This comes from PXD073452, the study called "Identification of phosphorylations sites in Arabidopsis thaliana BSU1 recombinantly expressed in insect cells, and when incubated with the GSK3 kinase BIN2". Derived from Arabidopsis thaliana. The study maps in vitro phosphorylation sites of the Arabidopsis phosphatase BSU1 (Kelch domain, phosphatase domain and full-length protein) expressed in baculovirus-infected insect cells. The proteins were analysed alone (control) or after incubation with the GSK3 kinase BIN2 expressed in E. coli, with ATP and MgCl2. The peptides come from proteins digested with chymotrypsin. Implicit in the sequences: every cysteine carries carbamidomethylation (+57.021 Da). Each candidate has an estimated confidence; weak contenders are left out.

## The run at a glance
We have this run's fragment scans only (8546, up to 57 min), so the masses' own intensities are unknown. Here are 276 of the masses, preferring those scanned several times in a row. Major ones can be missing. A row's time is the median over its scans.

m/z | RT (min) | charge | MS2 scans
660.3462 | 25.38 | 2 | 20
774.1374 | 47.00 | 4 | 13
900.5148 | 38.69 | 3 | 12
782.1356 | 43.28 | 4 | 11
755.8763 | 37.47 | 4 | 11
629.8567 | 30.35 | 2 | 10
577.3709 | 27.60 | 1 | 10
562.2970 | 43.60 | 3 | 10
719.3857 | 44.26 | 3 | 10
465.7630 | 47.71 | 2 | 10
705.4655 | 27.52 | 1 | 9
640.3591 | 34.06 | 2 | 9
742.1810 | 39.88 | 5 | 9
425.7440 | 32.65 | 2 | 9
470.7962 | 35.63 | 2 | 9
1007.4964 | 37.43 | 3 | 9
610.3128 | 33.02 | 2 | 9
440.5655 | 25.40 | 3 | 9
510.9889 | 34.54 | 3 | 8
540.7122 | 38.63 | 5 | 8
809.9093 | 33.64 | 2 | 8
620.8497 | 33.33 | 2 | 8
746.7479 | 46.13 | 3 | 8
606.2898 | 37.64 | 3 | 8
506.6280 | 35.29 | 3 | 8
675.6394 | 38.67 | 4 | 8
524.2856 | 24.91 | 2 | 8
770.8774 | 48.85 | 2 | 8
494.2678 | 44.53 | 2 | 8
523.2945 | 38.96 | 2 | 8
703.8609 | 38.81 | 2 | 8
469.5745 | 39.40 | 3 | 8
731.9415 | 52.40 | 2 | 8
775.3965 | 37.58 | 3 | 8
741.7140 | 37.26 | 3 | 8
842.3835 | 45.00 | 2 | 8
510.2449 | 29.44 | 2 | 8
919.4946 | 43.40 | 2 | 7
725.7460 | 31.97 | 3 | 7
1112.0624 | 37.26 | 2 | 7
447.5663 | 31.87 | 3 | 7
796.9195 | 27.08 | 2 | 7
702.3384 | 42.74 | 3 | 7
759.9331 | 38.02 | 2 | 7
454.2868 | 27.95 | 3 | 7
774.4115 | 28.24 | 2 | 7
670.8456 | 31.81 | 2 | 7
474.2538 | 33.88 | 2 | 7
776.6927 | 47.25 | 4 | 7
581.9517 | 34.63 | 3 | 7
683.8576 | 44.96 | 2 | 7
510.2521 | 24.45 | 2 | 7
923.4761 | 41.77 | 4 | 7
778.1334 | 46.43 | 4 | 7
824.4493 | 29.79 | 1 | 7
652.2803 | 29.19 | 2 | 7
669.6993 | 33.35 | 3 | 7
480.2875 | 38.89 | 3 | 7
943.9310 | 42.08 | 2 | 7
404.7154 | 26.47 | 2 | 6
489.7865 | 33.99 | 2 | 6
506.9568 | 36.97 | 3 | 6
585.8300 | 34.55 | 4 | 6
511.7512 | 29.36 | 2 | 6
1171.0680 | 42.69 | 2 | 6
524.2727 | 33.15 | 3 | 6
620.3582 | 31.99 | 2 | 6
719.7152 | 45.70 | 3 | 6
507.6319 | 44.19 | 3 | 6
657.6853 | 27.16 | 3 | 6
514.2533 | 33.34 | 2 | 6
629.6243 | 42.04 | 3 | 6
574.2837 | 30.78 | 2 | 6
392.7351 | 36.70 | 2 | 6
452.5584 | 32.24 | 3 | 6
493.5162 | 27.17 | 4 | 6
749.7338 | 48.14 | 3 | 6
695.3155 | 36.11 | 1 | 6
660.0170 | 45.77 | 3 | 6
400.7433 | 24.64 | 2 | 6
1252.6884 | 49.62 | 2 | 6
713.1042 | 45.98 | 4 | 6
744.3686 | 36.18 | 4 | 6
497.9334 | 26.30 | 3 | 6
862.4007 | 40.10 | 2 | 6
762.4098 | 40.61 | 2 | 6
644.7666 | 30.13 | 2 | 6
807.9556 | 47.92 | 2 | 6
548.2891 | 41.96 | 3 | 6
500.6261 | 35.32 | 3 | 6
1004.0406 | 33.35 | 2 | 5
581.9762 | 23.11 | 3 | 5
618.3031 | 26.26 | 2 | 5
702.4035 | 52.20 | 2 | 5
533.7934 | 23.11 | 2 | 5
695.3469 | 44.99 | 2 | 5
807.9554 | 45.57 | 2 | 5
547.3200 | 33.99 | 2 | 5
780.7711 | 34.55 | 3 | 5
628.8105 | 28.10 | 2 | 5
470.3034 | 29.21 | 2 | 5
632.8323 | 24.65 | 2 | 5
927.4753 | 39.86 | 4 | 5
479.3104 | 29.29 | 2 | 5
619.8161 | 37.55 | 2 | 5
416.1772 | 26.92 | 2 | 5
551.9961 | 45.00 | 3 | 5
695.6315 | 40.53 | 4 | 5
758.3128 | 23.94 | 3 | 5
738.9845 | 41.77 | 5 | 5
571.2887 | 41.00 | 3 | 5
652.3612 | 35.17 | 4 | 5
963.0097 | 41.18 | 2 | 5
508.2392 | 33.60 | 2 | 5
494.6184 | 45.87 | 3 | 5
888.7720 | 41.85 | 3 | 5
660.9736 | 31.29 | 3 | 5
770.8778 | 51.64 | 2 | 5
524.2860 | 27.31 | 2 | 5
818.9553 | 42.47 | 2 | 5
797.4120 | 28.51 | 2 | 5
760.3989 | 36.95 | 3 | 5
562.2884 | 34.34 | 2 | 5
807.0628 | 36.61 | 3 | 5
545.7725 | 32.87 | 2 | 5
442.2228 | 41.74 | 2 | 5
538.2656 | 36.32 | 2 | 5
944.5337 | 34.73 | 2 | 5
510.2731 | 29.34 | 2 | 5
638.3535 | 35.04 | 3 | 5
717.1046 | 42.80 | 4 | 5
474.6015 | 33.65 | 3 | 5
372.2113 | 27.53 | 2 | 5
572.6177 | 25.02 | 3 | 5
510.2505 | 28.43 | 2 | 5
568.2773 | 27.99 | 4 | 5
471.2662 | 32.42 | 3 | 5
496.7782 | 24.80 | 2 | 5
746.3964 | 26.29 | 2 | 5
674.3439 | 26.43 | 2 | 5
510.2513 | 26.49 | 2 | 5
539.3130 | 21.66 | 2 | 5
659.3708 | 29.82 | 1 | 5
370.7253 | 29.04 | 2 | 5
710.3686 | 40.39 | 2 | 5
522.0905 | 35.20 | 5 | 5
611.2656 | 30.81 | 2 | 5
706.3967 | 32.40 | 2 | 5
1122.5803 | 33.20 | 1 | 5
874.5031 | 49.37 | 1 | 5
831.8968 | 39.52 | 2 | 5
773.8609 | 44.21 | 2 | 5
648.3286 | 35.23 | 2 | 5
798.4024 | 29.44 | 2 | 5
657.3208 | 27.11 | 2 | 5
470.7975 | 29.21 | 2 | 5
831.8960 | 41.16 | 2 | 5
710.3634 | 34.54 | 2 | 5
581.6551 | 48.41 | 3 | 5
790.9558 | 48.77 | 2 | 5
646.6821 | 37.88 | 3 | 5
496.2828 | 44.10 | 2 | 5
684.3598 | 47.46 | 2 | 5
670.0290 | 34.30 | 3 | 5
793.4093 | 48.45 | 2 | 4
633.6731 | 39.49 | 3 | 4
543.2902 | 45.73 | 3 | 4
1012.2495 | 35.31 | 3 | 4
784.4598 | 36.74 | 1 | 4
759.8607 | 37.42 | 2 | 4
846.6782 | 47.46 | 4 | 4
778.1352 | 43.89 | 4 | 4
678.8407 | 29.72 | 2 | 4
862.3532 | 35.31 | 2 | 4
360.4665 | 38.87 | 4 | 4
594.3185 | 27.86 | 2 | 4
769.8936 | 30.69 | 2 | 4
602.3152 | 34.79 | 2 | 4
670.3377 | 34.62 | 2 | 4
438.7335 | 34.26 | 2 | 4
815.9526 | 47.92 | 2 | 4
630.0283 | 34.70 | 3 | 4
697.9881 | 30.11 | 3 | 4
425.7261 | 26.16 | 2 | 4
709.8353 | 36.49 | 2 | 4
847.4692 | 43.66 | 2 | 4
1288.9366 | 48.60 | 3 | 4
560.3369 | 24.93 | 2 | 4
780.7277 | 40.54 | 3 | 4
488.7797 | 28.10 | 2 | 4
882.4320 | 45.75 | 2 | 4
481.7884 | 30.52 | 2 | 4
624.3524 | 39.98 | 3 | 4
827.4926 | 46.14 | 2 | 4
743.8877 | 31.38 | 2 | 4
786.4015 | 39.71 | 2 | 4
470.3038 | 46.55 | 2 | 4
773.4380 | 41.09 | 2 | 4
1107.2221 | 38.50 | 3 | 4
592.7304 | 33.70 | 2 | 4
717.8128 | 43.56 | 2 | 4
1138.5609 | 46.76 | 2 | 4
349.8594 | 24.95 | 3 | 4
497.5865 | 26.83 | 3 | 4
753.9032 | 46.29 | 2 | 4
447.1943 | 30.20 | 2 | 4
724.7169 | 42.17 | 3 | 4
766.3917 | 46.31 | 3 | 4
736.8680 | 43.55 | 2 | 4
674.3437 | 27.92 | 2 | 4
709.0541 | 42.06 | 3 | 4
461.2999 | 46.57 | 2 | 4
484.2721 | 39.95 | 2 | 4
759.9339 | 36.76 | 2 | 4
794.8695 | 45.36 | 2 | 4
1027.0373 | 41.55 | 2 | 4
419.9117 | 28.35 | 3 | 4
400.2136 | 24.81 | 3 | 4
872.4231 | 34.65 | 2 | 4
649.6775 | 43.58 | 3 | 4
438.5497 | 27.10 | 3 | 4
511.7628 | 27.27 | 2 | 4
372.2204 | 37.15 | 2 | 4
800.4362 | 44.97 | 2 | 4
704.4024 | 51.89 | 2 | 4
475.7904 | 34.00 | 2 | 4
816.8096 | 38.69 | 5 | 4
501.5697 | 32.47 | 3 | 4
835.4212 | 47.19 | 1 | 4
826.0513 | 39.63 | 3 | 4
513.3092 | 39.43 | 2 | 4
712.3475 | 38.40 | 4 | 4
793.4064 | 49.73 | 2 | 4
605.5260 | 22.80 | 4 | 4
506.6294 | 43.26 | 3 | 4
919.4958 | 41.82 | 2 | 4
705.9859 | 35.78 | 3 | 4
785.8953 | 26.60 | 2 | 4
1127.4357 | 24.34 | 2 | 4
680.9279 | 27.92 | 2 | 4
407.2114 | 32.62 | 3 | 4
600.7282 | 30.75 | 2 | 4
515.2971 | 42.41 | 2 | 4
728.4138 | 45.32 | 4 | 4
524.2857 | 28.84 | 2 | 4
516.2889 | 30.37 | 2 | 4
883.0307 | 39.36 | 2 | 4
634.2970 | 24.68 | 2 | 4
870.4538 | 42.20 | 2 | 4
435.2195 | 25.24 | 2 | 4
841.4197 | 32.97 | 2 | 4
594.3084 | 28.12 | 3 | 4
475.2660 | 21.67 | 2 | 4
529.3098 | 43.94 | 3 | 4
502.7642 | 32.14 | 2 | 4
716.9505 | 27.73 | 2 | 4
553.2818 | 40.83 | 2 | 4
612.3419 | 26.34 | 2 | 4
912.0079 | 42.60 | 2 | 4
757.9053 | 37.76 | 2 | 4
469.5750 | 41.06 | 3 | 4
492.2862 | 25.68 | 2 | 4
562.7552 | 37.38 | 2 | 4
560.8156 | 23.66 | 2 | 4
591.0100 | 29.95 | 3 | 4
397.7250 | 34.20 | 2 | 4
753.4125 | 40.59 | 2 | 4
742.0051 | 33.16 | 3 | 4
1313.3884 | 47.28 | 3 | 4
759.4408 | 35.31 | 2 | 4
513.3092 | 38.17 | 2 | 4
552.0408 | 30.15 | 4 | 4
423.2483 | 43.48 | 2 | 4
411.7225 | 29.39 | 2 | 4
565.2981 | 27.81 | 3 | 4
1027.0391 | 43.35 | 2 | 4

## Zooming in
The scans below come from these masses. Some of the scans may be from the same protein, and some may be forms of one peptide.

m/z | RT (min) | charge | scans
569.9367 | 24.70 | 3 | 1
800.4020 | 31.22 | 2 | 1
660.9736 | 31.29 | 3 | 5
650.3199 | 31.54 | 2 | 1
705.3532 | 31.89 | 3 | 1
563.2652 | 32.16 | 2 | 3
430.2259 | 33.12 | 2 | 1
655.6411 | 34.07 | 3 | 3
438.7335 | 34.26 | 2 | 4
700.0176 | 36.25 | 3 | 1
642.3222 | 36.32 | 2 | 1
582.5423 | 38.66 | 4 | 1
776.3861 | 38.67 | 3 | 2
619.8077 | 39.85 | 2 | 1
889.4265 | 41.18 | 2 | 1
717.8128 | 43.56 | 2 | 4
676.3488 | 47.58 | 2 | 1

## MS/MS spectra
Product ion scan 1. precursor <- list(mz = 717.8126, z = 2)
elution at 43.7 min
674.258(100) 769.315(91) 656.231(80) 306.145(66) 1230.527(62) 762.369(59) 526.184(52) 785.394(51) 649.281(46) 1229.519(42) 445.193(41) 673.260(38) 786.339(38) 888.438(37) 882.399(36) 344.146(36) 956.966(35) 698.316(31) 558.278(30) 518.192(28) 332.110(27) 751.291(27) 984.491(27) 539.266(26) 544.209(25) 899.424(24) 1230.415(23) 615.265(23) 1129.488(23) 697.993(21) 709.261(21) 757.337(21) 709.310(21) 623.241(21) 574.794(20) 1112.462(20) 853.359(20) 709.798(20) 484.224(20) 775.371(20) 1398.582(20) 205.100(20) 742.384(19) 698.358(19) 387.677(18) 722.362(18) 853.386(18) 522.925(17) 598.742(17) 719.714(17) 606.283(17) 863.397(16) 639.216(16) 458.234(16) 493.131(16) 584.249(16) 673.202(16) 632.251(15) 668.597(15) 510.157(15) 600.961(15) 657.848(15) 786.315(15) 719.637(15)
Call: SGNNGNEILDDTW - firm, 99%
From: Serine/threonine-protein phosphatase BSU1 (BSU1, Q9LR78)
Explained peaks: y1+ 205.100 | y2+ 306.145 | int(DDT) 332.110 | int(LDD) 344.146 | int(LDDT) 445.193 | y4-H2O+ 518.192 | b6+ 544.209 | y5+ 649.281 | b7-NH3+ 656.231 | b7+ 673.260 | p-NH3++ 709.310 | y6+ 762.369 | b8-NH3+ 769.315 | b8+ 786.339 | b9-NH3+ 882.399 | b9+ 899.424 | b11-NH3+ 1112.462 | b11+ 1129.488 | b12+ 1230.527

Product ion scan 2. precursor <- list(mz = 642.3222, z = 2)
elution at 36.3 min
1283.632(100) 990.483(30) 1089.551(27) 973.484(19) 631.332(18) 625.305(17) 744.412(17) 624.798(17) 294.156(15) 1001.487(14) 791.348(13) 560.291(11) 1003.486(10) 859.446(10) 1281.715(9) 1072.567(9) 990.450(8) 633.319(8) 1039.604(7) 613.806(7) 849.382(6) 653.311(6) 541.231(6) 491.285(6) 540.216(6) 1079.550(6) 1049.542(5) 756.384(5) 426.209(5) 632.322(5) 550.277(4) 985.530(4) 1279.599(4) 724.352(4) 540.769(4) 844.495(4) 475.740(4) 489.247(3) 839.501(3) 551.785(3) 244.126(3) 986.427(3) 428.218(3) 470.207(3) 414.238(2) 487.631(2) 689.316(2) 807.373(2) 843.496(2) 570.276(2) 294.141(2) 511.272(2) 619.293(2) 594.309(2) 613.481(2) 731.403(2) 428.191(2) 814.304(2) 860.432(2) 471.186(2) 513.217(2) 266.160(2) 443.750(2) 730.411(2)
Call: GHVMDIAAQRW - firm, 99%
From: Serine/threonine-protein phosphatase BSU1 (BSU1, Q9LR78)
Explained peaks: a3+ 266.160 | b3+ 294.156 | y3+ 489.247 | b5+ 540.216 | y4+ 560.291 | y10++ 613.806 | y5+ 631.332 | p-H2O++ 633.319 | b6+ 653.311 | b7+ 724.352 | y6+ 744.412 | y7+ 859.446 | y8+ 990.483 | b10+ 1079.550 | y9+ 1089.551 | p+ 1283.632

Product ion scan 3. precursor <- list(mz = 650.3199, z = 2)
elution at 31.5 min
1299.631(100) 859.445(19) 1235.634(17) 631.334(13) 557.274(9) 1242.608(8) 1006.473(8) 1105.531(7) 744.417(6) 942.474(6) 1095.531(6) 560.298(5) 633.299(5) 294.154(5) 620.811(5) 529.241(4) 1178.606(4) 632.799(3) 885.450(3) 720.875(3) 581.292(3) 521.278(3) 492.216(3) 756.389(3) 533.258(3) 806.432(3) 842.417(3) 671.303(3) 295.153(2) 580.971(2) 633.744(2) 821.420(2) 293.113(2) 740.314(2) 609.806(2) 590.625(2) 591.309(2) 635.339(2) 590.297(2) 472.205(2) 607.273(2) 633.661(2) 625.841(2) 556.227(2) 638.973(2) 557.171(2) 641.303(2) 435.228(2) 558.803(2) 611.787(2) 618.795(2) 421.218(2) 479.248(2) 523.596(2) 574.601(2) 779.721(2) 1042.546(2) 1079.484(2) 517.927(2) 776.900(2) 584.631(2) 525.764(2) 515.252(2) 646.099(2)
Relative to scan 2, this peptide measures about 16.00 Da heavier. The peaks in common include scan 2's b3+, y4+, y5+, y6+ and y7+. Moved by the same mass: that scan's b10+ to 1095.531, y8+ to 1006.473, y9+ to 1105.531.
Call: GHVM(+15.99)DIAAQRW - firm, 99%
From: Serine/threonine-protein phosphatase BSU1 (BSU1, Q9LR78)
Explained peaks: b3+ 294.154 | y7-H2O++ 421.218 | b5+ 556.227 | y4+ 560.298 | y5+ 631.334 | p-H2O++ 641.303 | y6+ 744.417 | y7-NH3+ 842.417 | y7+ 859.445 | y8+ 1006.473 | b10+ 1095.531 | y9+ 1105.531 | y10-CH4SO+ 1178.606 | y10+ 1242.608 | p+ 1299.631

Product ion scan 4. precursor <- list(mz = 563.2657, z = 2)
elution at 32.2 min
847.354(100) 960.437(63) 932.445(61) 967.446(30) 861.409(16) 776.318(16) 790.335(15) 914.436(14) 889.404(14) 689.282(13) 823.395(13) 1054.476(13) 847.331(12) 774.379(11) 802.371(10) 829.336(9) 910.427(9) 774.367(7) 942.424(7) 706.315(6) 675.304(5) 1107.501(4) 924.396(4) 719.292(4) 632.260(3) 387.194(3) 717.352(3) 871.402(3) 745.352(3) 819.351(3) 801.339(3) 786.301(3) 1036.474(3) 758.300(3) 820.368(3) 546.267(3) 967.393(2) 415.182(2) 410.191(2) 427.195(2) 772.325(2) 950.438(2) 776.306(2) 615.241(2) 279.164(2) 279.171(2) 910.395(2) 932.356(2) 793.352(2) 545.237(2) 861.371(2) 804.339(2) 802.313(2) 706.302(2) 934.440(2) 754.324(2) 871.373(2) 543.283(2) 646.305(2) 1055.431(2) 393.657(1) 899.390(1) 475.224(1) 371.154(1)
Call: ASGSSREDGIF - firm, 99%
From: Serine/threonine-protein phosphatase BSU1 (BSU1, Q9LR78)
Explained peaks: y2+ 279.171 | b9-H2O++ 415.182 | y9-H2O++ 475.224 | b6+ 546.267 | b7+ 675.304 | b8-H2O+ 772.325 | b8+ 790.335 | y7+ 823.395 | b9-H2O+ 829.336 | b9+ 847.354 | y8+ 910.427 | a10+ 932.445 | b10-H2O+ 942.424 | b10+ 960.437 | y9+ 967.446 | y10-H2O+ 1036.474 | y10+ 1054.476

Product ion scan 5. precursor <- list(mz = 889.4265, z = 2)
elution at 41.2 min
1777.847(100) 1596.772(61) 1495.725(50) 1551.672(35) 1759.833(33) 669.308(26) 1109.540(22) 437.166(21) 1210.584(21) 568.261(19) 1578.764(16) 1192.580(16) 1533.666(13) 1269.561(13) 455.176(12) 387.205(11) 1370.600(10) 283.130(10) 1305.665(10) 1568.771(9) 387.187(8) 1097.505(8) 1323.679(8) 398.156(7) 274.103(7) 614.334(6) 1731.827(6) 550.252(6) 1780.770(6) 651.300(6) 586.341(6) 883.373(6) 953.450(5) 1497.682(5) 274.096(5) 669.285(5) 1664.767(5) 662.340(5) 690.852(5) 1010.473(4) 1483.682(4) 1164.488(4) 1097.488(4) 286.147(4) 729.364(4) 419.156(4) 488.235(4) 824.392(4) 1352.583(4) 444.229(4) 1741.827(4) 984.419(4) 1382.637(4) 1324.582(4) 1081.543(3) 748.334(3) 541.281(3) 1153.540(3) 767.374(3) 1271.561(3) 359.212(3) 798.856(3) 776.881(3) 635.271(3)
Call: LLCGGIDHSGVTLGDTY - firm, 99%
From: Serine/threonine-protein phosphatase BSU1 (BSU1, Q9LR78)
Explained peaks: int(GDT) 274.103 | y2+ 283.130 | a3+ 359.212 | int(TLGD) 387.187 | b3+ 387.205 | y3+ 398.156 | y4-H2O+ 437.166 | b4+ 444.229 | y4+ 455.176 | y5-H2O+ 550.252 | y5+ 568.261 | a6+ 586.341 | b6+ 614.334 | y6-H2O+ 651.300 | b13++ 662.340 | y6+ 669.308 | b14++ 690.852 | b7+ 729.364 | b9+ 953.450 | b10+ 1010.473 | a11+ 1081.543 | b11+ 1109.540 | b12-H2O+ 1192.580 | b12+ 1210.584 | b13-H2O+ 1305.665 | b13+ 1323.679 | b15+ 1495.725 | y15-H2O+ 1533.666 | y15+ 1551.672 | a16+ 1568.771 | b16-H2O+ 1578.764 | b16+ 1596.772 | y16+ 1664.767 | p+ 1777.847

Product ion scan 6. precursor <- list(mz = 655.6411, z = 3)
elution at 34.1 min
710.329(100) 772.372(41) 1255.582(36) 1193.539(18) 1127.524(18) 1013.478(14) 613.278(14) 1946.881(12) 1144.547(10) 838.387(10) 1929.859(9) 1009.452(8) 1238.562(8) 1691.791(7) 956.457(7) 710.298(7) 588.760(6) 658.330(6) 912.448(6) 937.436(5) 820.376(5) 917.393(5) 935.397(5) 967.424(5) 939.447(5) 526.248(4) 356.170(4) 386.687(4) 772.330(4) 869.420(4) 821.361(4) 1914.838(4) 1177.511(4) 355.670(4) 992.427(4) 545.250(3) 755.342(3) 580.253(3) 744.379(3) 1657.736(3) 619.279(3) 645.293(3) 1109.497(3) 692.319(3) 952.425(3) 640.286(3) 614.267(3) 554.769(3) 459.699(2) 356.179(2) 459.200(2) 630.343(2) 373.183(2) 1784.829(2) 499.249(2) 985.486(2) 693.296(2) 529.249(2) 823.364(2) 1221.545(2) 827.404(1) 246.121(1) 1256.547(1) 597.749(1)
Call: SWDRLNPSGNQPSGRMY - firm, 99%
From: Serine/threonine-protein phosphatase BSU1 (BSU1, Q9LR78)
Explained peaks: a2+ 246.121 | y6++ 355.670 | b6++ 386.687 | y4+ 526.248 | b4+ 545.250 | y11-NH3++ 588.760 | y5+ 613.278 | y12-H2O++ 645.293 | b5+ 658.330 | y6-H2O+ 692.319 | y6-NH3+ 693.296 | y6+ 710.329 | a6+ 744.379 | b6-NH3+ 755.342 | b6+ 772.372 | y7-H2O+ 820.376 | y7-NH3+ 821.361 | y7+ 838.387 | b7+ 869.420 | y8-NH3+ 935.397 | y16++ 939.447 | y8+ 952.425 | b8+ 956.457 | a9+ 985.486 | y9-NH3+ 992.427 | y9+ 1009.452 | b9+ 1013.478 | b10-H2O+ 1109.497 | b10+ 1127.524 | y11+ 1193.539 | b11-NH3+ 1238.562 | b11+ 1255.582 | y15+ 1691.791

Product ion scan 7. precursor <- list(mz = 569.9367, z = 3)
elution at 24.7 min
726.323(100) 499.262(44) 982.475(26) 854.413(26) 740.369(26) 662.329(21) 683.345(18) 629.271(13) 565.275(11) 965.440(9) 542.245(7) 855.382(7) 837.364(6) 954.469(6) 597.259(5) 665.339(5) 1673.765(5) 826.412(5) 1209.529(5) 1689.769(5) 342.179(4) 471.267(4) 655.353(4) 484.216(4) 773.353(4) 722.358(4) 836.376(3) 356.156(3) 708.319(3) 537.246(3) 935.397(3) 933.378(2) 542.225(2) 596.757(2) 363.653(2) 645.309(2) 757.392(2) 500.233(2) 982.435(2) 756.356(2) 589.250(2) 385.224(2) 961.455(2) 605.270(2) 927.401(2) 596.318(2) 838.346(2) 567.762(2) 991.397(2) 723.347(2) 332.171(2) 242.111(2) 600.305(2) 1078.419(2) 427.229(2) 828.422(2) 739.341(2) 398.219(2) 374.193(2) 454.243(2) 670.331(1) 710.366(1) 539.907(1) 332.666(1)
Call: DRLNPSGNQPSGRM(+15.99)Y - firm, 99%
From: Serine/threonine-protein phosphatase BSU1 (BSU1, Q9LR78)
Explained peaks: b6++ 342.179 | int(NPSG) 356.156 | b3+ 385.224 | a4+ 471.267 | int(PSGNQ) 484.216 | b4+ 499.262 | y4+ 542.245 | y5-CH4SO+ 565.275 | b5+ 596.318 | y11-NH3++ 596.757 | y11++ 605.270 | y5+ 629.271 | a6+ 655.353 | y6-CH4SO+ 662.329 | b6-H2O+ 665.339 | b6+ 683.345 | y6-H2O+ 708.319 | b7-H2O+ 722.358 | b7-NH3+ 723.347 | y6+ 726.323 | b7+ 740.369 | a8+ 826.412 | y7-H2O+ 836.376 | y7-NH3+ 837.364 | b8+ 854.413 | y9-CH4SO+ 961.455 | b9-NH3+ 965.440 | b9+ 982.475 | y11+ 1209.529

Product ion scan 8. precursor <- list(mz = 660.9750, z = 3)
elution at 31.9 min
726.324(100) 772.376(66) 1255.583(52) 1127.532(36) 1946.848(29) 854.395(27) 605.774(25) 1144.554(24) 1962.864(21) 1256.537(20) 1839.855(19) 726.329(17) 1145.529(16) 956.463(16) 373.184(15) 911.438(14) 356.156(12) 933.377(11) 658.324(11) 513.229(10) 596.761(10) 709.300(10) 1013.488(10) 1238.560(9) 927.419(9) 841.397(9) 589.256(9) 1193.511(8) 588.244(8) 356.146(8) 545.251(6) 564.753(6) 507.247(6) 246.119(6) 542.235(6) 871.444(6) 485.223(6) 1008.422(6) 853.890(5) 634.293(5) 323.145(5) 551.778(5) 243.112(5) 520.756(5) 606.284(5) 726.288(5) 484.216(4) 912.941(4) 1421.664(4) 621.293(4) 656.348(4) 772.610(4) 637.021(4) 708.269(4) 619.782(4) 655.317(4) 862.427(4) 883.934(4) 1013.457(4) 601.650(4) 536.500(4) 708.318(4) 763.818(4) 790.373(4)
Against scan 6, this peptide measures about 16.00 Da heavier. Recurring here: that scan's b4+, b5+, b6+, b8+, b9+, b10+ and b11+. Shifted by that mass: that scan's y6+ to 726.324, y7+ to 854.395.
Call: SWDRLNPSGNQPSGRM(+15.99)Y - firm, 99%
From: Serine/threonine-protein phosphatase BSU1 (BSU1, Q9LR78)
Explained peaks: y3++ 243.112 | a2+ 246.119 | int(NPSG) 356.156 | int(PSGNQ) 484.216 | y3+ 485.223 | b9++ 507.247 | y9++ 513.229 | y4+ 542.235 | b4+ 545.251 | y11-NH3++ 596.761 | b11-NH3++ 619.782 | b5+ 658.324 | y6-H2O+ 708.318 | y6-NH3+ 709.300 | y6+ 726.324 | b6+ 772.376 | y7+ 854.395 | b8+ 956.463 | y9-NH3+ 1008.422 | b9+ 1013.488 | b10+ 1127.532 | b11-NH3+ 1238.560 | b11+ 1255.583 | b13-H2O+ 1421.664

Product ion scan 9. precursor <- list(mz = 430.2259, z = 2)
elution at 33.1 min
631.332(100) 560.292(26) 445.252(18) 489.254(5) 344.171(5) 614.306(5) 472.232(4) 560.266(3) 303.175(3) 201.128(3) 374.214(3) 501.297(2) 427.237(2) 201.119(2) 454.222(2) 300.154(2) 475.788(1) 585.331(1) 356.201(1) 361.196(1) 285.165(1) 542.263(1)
Against scan 2, the neutral mass is about 424.19 Da lighter. Shared peaks include that scan's y3+, y4+ and y5+. Shifted by that mass: that scan's b7+ to 300.154 (b3+ here).
Call: DIAAQRW - firm, 99%
From: Serine/threonine-protein phosphatase BSU1 (BSU1, Q9LR78)
Explained peaks: int(QR) 285.165 | b3+ 300.154 | y2-NH3+ 344.171 | int(AQR) 356.201 | y2+ 361.196 | int(AAQR) 427.237 | y3-NH3+ 472.232 | y3+ 489.254 | y4+ 560.292 | y5-NH3+ 614.306 | y5+ 631.332

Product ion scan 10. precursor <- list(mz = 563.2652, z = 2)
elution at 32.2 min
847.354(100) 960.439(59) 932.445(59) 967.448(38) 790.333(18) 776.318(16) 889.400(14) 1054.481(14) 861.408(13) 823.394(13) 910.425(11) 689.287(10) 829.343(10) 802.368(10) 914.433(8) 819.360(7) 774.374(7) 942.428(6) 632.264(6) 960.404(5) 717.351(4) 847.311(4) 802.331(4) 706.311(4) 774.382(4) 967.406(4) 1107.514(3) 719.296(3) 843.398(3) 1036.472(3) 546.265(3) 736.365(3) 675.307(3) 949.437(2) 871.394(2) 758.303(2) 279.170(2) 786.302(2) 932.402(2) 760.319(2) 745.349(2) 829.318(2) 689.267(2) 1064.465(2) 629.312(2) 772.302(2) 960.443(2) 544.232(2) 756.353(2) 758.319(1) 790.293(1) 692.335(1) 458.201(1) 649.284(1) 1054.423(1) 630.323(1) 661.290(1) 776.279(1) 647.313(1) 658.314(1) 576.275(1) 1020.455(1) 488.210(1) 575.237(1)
The same precursor as scan 4 and at about the same time. Recurring here: that scan's b8+, b9+, b10+, y2+, y7+, y8+, y9+ and y10+.
Call: ASGSSREDGIF - firm, 99%
From: Serine/threonine-protein phosphatase BSU1 (BSU1, Q9LR78)
Explained peaks: y2+ 279.170 | int(REDG) 458.201 | int(SRED) 488.210 | b6+ 546.265 | a7+ 647.313 | b7+ 675.307 | y6+ 736.365 | b8+ 790.333 | a9+ 819.360 | y7+ 823.394 | b9-H2O+ 829.343 | b9+ 847.354 | y8+ 910.425 | a10+ 932.445 | b10-H2O+ 942.428 | y9-H2O+ 949.437 | b10+ 960.439 | y9+ 967.448 | y10-H2O+ 1036.472 | y10+ 1054.481

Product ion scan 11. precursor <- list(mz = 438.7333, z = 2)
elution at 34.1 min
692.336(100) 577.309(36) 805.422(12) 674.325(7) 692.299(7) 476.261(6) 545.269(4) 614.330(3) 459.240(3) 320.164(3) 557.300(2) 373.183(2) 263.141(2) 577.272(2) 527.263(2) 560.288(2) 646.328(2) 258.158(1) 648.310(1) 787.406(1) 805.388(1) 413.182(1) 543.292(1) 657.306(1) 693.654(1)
Call: ALDTRGPF - firm, 99%
From: Serine/threonine-protein phosphatase BSU1 (BSU1, Q9LR78)
Explained peaks: int(TR) 258.158 | y2+ 263.141 | y3+ 320.164 | int(DTR) 373.183 | y4-NH3+ 459.240 | y4+ 476.261 | b5+ 557.300 | y5-NH3+ 560.288 | y5+ 577.309 | b6+ 614.330 | y6-H2O+ 674.325 | y6+ 692.336 | y7-H2O+ 787.406 | y7+ 805.422

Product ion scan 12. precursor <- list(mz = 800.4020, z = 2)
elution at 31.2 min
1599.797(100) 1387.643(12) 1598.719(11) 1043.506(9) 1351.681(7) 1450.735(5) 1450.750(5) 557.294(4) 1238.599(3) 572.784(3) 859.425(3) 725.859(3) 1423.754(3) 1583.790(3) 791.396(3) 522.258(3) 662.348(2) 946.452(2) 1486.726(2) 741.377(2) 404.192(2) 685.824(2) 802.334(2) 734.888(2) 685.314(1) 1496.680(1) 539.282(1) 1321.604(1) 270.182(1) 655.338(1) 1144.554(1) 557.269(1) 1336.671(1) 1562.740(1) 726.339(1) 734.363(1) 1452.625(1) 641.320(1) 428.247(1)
Call: LVGGETPSPRYGHVM - firm, 99%
From: Serine/threonine-protein phosphatase BSU1 (BSU1, Q9LR78)
Explained peaks: b3+ 270.182 | y9++ 522.258 | b6-H2O+ 539.282 | b6+ 557.294 | y10++ 572.784 | y13-H2O++ 685.314 | b8+ 741.377 | p-H2O++ 791.396 | y7+ 859.425 | y8+ 946.452 | y9+ 1043.506 | y10+ 1144.554 | b13+ 1351.681 | y13+ 1387.643 | b14+ 1450.750 | y14+ 1486.726 | p+ 1599.797

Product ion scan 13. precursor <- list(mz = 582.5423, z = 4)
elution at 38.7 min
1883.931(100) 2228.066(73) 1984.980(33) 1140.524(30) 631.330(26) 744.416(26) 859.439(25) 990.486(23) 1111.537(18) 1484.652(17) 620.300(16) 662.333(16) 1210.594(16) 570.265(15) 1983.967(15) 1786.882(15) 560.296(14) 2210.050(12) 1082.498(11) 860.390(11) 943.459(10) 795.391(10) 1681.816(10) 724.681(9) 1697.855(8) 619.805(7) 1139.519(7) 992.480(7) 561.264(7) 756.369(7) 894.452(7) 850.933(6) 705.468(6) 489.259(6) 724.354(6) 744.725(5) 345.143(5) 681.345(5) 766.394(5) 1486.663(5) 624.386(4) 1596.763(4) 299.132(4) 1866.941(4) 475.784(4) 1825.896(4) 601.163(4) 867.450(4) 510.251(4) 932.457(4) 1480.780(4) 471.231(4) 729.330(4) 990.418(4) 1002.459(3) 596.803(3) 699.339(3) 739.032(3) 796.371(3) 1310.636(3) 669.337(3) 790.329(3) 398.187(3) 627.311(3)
Against scan 2, the neutral mass is about 1043.51 Da heavier. Shared peaks include that scan's y3+, y4+, y5+, y6+, y7+ and y8+.
Call: VGGETPSPRYGHVMDIAAQRW - firm, 99%
From: Serine/threonine-protein phosphatase BSU1 (BSU1, Q9LR78)
Explained peaks: int(GGET) 345.143 | y3+ 489.259 | y4+ 560.296 | b12++ 619.805 | y5+ 631.330 | y17+++ 662.333 | b13++ 669.337 | y19+++ 724.354 | y6+ 744.416 | y7+ 859.439 | y8+ 990.486 | y14-H2O+ 1681.816 | y15+ 1786.882 | y16+ 1883.931 | y17+ 1984.980 | y20-H2O+ 2210.050 | y20+ 2228.066

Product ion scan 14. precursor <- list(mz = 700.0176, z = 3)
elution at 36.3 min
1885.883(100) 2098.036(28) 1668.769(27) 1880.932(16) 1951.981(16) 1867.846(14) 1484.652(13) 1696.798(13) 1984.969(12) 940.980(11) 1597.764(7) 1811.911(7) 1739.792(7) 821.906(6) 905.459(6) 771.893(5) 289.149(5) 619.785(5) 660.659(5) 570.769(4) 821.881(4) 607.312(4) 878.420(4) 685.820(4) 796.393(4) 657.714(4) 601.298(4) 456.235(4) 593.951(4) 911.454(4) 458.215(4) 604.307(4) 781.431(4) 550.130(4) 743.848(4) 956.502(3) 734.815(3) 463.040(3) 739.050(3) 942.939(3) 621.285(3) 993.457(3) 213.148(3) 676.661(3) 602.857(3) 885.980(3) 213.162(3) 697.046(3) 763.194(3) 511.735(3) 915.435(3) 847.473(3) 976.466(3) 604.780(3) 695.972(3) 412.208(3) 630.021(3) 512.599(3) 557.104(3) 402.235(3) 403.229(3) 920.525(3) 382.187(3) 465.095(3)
Relative to scan 12, the neutral mass is about 498.24 Da heavier. Moved by the same mass, divided by the ion's charge: scan 12's y10++ to 821.906 (y15++ here), y13+ to 1885.883 (y18+ here), y14+ to 1984.969 (y19+ here).
Call: LVGGETPSPRYGHVMDIAAQ - fair, 75%
From: Serine/threonine-protein phosphatase BSU1 (BSU1, Q9LR78), if the peptide is right
Explained peaks: b2+ 213.162 | y3+ 289.149 | y4+ 402.235 | y15++ 821.906 | b17++ 905.459 | b18++ 940.980 | b16+ 1696.798 | y18-H2O+ 1867.846 | b18+ 1880.932 | y18+ 1885.883 | b19+ 1951.981 | y19+ 1984.969 | p+ 2098.036

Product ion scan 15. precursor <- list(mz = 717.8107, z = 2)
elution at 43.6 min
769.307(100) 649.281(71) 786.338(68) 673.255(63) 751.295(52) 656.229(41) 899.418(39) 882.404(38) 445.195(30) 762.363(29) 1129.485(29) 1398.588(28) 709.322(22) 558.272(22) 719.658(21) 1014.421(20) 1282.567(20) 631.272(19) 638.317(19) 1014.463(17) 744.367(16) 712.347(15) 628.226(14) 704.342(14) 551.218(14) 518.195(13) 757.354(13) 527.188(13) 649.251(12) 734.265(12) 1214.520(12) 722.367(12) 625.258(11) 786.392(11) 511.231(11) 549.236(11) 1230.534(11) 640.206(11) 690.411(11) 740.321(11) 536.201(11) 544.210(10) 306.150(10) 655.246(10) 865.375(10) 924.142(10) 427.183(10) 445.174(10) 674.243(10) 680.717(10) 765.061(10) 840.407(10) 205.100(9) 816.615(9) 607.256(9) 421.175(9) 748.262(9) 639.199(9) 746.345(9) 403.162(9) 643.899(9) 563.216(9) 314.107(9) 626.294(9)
Same precursor as scan 1 and at about the same time. Recurring here: that scan's b8+, b9+, b11+, b12+, y1+, y2+, y5+ and y6+.
Call: SGNNGNEILDDTW - firm, 99%
From: Serine/threonine-protein phosphatase BSU1 (BSU1, Q9LR78)
Explained peaks: y1+ 205.100 | y2+ 306.150 | y3-H2O+ 403.162 | y3+ 421.175 | int(LDDT) 445.195 | y4-H2O+ 518.195 | b6-NH3+ 527.188 | y4+ 536.201 | b6+ 544.210 | y5-H2O+ 631.272 | y5+ 649.281 | b7-H2O+ 655.246 | b7-NH3+ 656.229 | b7+ 673.255 | y6-H2O+ 744.367 | y6+ 762.363 | b8-NH3+ 769.307 | b8+ 786.338 | b9-NH3+ 882.404 | b9+ 899.418 | b10+ 1014.463 | b11+ 1129.485 | b12+ 1230.534

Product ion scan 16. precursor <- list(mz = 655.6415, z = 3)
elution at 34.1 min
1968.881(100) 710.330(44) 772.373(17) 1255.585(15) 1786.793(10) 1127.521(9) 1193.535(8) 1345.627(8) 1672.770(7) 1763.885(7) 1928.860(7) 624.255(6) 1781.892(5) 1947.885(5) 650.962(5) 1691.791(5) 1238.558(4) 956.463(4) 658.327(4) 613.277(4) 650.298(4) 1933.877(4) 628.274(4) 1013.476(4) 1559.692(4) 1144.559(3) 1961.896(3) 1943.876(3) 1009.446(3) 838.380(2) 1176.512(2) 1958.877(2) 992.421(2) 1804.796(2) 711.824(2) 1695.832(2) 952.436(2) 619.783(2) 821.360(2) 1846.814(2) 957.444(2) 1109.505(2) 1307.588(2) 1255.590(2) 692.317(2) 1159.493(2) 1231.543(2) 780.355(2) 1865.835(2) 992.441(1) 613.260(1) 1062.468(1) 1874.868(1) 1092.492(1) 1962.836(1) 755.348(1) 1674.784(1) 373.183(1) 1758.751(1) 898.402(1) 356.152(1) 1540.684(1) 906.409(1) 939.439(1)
Same precursor as scan 6 and at about the same time. The peaks in common include that scan's y5+, y6+, y7+, y8+, y9+, y11+, y15+ and y16++.
Call: SWDRLNPSGNQPSGRMY - firm, 99%
From: Serine/threonine-protein phosphatase BSU1 (BSU1, Q9LR78)
Explained peaks: y5+ 613.277 | b11-NH3++ 619.783 | b5+ 658.327 | y6-H2O+ 692.317 | y6+ 710.330 | b13-NH3++ 711.824 | b6-NH3+ 755.348 | b6+ 772.373 | y7-NH3+ 821.360 | y7+ 838.380 | y16++ 939.439 | y8+ 952.436 | b8+ 956.463 | y9-NH3+ 992.421 | y9+ 1009.446 | b9+ 1013.476 | b10-H2O+ 1109.505 | b10+ 1127.521 | y11-NH3+ 1176.512 | y11+ 1193.535 | b11-NH3+ 1238.558 | b11+ 1255.585 | y12+ 1307.588 | y15-NH3+ 1674.784 | y15+ 1691.791

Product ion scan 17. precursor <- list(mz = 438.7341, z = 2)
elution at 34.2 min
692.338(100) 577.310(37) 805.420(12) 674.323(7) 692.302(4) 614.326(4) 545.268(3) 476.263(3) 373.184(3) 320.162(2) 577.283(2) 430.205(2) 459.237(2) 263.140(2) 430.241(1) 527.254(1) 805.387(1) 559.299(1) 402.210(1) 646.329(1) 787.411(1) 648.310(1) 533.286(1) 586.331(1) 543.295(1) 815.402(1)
Same precursor as scan 11 and at about the same time. Recurring here: scan 11's b6+, y2+, y3+, y4+, y5+, y6+ and y7+.
Call: ALDTRGPF - firm, 99%
From: Serine/threonine-protein phosphatase BSU1 (BSU1, Q9LR78)
Explained peaks: y2+ 263.140 | y3+ 320.162 | int(DTR) 373.184 | int(DTRG) 430.205 | y4-NH3+ 459.237 | y4+ 476.263 | y5-H2O+ 559.299 | y5+ 577.310 | a6+ 586.331 | b6+ 614.326 | y6-H2O+ 674.323 | y6+ 692.338 | y7-H2O+ 787.411 | y7+ 805.420

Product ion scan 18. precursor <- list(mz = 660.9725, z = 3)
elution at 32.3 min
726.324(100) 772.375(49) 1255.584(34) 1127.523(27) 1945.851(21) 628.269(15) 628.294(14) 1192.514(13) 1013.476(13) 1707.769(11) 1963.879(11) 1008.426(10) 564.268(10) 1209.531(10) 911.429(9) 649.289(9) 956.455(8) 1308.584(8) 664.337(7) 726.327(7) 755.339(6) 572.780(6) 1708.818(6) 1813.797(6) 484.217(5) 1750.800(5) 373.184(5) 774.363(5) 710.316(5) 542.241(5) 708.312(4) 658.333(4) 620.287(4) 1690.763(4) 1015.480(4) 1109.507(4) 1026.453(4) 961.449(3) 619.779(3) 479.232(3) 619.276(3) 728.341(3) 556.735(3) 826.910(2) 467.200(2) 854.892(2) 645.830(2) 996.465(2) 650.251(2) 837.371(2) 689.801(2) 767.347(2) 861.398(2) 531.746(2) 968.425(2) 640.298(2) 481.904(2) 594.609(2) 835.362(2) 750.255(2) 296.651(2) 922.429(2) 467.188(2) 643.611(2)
The same precursor as scan 8 and at about the same time. Recurring here: that scan's b5+, b6+, b8+, b9+, b10+, b11+, y4+ and y6+.
Call: SWDRLNPSGNQPSGRM(+15.99)Y - firm, 99%
From: Serine/threonine-protein phosphatase BSU1 (BSU1, Q9LR78)
Explained peaks: int(PSGNQ) 484.217 | y4+ 542.241 | y10++ 556.735 | b10++ 564.268 | b11-NH3++ 619.779 | b11-NH3++ M+1 620.287 | b11++ 628.294 | b5+ 658.333 | y6-H2O+ 708.312 | y13-NH3++ 710.316 | y6+ 726.324 | b6-NH3+ 755.339 | b6+ 772.375 | b15++ 826.910 | y7-NH3+ 837.371 | b8+ 956.455 | y9-CH4SO+ 961.449 | y8+ 968.425 | b9-NH3+ 996.465 | y9-NH3+ 1008.426 | b9+ 1013.476 | b10-H2O+ 1109.507 | b10+ 1127.523 | y11-NH3+ 1192.514 | y11+ 1209.531 | b11+ 1255.584 | y15-NH3+ 1690.763 | y15+ 1707.769

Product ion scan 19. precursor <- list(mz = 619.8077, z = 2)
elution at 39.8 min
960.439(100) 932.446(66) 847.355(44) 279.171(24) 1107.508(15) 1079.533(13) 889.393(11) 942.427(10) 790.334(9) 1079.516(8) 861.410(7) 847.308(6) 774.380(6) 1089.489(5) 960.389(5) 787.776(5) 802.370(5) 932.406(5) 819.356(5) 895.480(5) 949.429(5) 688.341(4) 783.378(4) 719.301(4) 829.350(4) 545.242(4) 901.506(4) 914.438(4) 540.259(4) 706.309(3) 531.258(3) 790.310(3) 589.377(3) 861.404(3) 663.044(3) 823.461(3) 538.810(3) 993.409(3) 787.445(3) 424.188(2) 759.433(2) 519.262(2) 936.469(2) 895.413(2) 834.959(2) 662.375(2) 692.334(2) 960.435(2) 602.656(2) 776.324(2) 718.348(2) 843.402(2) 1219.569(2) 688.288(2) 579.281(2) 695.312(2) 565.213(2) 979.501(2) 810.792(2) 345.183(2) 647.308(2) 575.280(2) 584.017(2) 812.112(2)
Against scan 4, this peptide measures about 113.08 Da heavier. Recurring here: scan 4's b8+, b9+ and b10+.
Call: ASGSSREDGIFL - good, 90%
From: Serine/threonine-protein phosphatase BSU1 (BSU1, Q9LR78)
Explained peaks: y2+ 279.171 | y11-H2O++ 575.280 | b8+ 790.334 | a9+ 819.356 | b9-H2O+ 829.350 | b9+ 847.355 | a10+ 932.446 | b10-H2O+ 942.427 | b10+ 960.439 | a11+ 1079.516 | b11-H2O+ 1089.489 | b11+ 1107.508

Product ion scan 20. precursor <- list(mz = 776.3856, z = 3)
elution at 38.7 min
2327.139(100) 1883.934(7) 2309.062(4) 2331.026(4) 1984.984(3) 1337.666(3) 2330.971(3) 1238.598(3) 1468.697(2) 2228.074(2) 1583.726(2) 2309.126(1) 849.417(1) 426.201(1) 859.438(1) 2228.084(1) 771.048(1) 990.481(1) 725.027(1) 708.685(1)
The same neutral mass as scan 13, at another charge and at about the same time. Shared peaks include scan 13's y7+, y8+, y16+, y17+ and y20+.
Call: VGGETPSPRYGHVMDIAAQRW - good, 90%
From: Serine/threonine-protein phosphatase BSU1 (BSU1, Q9LR78)
Explained peaks: b5-H2O+ 426.201 | y7+ 859.438 | y8+ 990.481 | b12+ 1238.598 | b13+ 1337.666 | b14+ 1468.697 | b15+ 1583.726 | y16+ 1883.934 | y17+ 1984.984 | y20+ 2228.074 | p+ 2327.139

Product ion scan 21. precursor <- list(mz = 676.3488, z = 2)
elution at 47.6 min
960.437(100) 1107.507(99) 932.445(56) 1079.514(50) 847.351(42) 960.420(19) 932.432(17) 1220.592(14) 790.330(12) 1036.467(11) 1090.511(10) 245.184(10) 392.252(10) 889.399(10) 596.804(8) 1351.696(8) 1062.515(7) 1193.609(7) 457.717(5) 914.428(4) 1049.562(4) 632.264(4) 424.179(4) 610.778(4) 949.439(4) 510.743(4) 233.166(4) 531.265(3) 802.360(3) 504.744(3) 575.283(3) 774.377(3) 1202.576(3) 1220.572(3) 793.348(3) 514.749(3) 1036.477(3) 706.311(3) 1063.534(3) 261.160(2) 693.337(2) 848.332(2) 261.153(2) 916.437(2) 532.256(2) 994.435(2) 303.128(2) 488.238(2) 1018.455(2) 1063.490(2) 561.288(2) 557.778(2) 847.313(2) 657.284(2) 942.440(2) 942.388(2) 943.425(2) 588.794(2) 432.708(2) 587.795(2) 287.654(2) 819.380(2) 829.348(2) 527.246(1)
Compared with scan 19, the neutral mass is about 113.08 Da heavier. Recurring here: that scan's b8+, b9+, b10+ and b11+. Moved by the same mass: scan 19's y2+ to 392.252 (y3+ here).
Call: ASGSSREDGIFLL - firm, 98%
From: Serine/threonine-protein phosphatase BSU1 (BSU1, Q9LR78)
Explained peaks: int(IF-CO) 233.166 | y2+ 245.184 | int(IF) 261.160 | b4+ 303.128 | y3+ 392.252 | b9++ 424.179 | y11-NH3++ 588.794 | b7-H2O+ 657.284 | b8+ 790.330 | b9-H2O+ 829.348 | b9+ 847.351 | a10+ 932.445 | b10+ 960.437 | y9+ 1049.562 | a11+ 1079.514 | b11+ 1107.507 | y11+ 1193.609 | b12-H2O+ 1202.576 | b12+ 1220.592

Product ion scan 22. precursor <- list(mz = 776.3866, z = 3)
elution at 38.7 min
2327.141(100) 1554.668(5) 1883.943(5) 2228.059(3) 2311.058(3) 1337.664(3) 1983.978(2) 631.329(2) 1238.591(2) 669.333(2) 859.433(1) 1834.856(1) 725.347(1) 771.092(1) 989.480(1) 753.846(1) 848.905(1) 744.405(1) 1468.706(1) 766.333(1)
The same neutral mass as scan 13, at another charge and at about the same time. The peaks in common include that scan's b13++, y5+, y6+, y7+, y16+ and y20+.
Call: VGGETPSPRYGHVMDIAAQRW - good, 90%
From: Serine/threonine-protein phosphatase BSU1 (BSU1, Q9LR78)
Explained peaks: y5+ 631.329 | b13++ 669.333 | b8+ 725.347 | y6+ 744.405 | b16++ 848.905 | y7+ 859.433 | b12+ 1238.591 | b13+ 1337.664 | b14+ 1468.706 | y16+ 1883.943 | y20+ 2228.059 | p+ 2327.141

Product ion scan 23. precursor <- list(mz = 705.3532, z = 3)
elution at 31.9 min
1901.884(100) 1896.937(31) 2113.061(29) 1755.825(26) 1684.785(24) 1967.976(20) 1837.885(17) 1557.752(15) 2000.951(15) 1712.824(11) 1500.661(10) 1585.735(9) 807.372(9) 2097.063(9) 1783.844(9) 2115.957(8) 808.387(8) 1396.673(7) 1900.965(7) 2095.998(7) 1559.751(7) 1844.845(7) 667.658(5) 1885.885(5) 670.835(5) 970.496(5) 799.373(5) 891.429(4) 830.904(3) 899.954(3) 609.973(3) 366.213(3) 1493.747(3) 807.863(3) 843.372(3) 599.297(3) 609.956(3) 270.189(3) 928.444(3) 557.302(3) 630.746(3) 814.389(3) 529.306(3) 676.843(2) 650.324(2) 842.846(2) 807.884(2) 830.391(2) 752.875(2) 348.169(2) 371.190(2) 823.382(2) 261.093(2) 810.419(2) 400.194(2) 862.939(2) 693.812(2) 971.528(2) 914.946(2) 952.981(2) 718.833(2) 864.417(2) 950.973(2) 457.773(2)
Call: LVGGETPSPRYGHVM(+15.99)DIAAQ - speculative, 35%
From: Serine/threonine-protein phosphatase BSU1 (BSU1, Q9LR78), if the peptide is right
Explained peaks: b6+ 557.302 | b12-NH3++ 599.297 | y19+++ 667.658 | y14-CH4SO+ 1493.747 | y14+ 1557.752 | b16+ 1712.824 | y18-CH4SO+ 1837.885 | y17+ 1844.845 | b18+ 1896.937 | y18+ 1901.884 | b19+ 1967.976 | y19+ 2000.951

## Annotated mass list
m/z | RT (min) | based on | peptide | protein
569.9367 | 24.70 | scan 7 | DRLNPSGNQPSGRM(+15.99)Y | BSU1
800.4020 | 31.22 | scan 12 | LVGGETPSPRYGHVM | BSU1
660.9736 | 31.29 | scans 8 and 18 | SWDRLNPSGNQPSGRM(+15.99)Y | BSU1
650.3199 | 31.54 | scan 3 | GHVM(+15.99)DIAAQRW | BSU1
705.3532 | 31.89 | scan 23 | LVGGETPSPRYGHVM(+15.99)DIAAQ (only a guess) | BSU1, if the peptide is right
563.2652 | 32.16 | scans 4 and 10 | ASGSSREDGIF | BSU1
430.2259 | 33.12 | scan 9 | DIAAQRW | BSU1
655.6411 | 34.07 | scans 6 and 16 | SWDRLNPSGNQPSGRMY | BSU1
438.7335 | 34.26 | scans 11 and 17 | ALDTRGPF | BSU1
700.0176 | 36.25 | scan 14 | LVGGETPSPRYGHVMDIAAQ (uncertain) | BSU1, if the peptide is right
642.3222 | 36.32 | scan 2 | GHVMDIAAQRW | BSU1
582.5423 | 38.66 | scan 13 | VGGETPSPRYGHVMDIAAQRW | BSU1
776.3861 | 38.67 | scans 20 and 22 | VGGETPSPRYGHVMDIAAQRW | BSU1
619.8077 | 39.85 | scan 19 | ASGSSREDGIFL | BSU1
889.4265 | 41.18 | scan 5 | LLCGGIDHSGVTLGDTY | BSU1
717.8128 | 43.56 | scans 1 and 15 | SGNNGNEILDDTW | BSU1
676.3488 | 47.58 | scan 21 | ASGSSREDGIFLL | BSU1

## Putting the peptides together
- Scans 1, 2, 3, 4, 5, 6, 7, 8, 9, 10, 11, 12, 13, 15, 16, 17, 18, 19, 20, 21 and 22: 12 peptides of Serine/threonine-protein phosphatase BSU1 (BSU1, Q9LR78). These scans cover residues 141-162 and 167-232 of its 793 residues. Scans 14 and 23 may belong here too.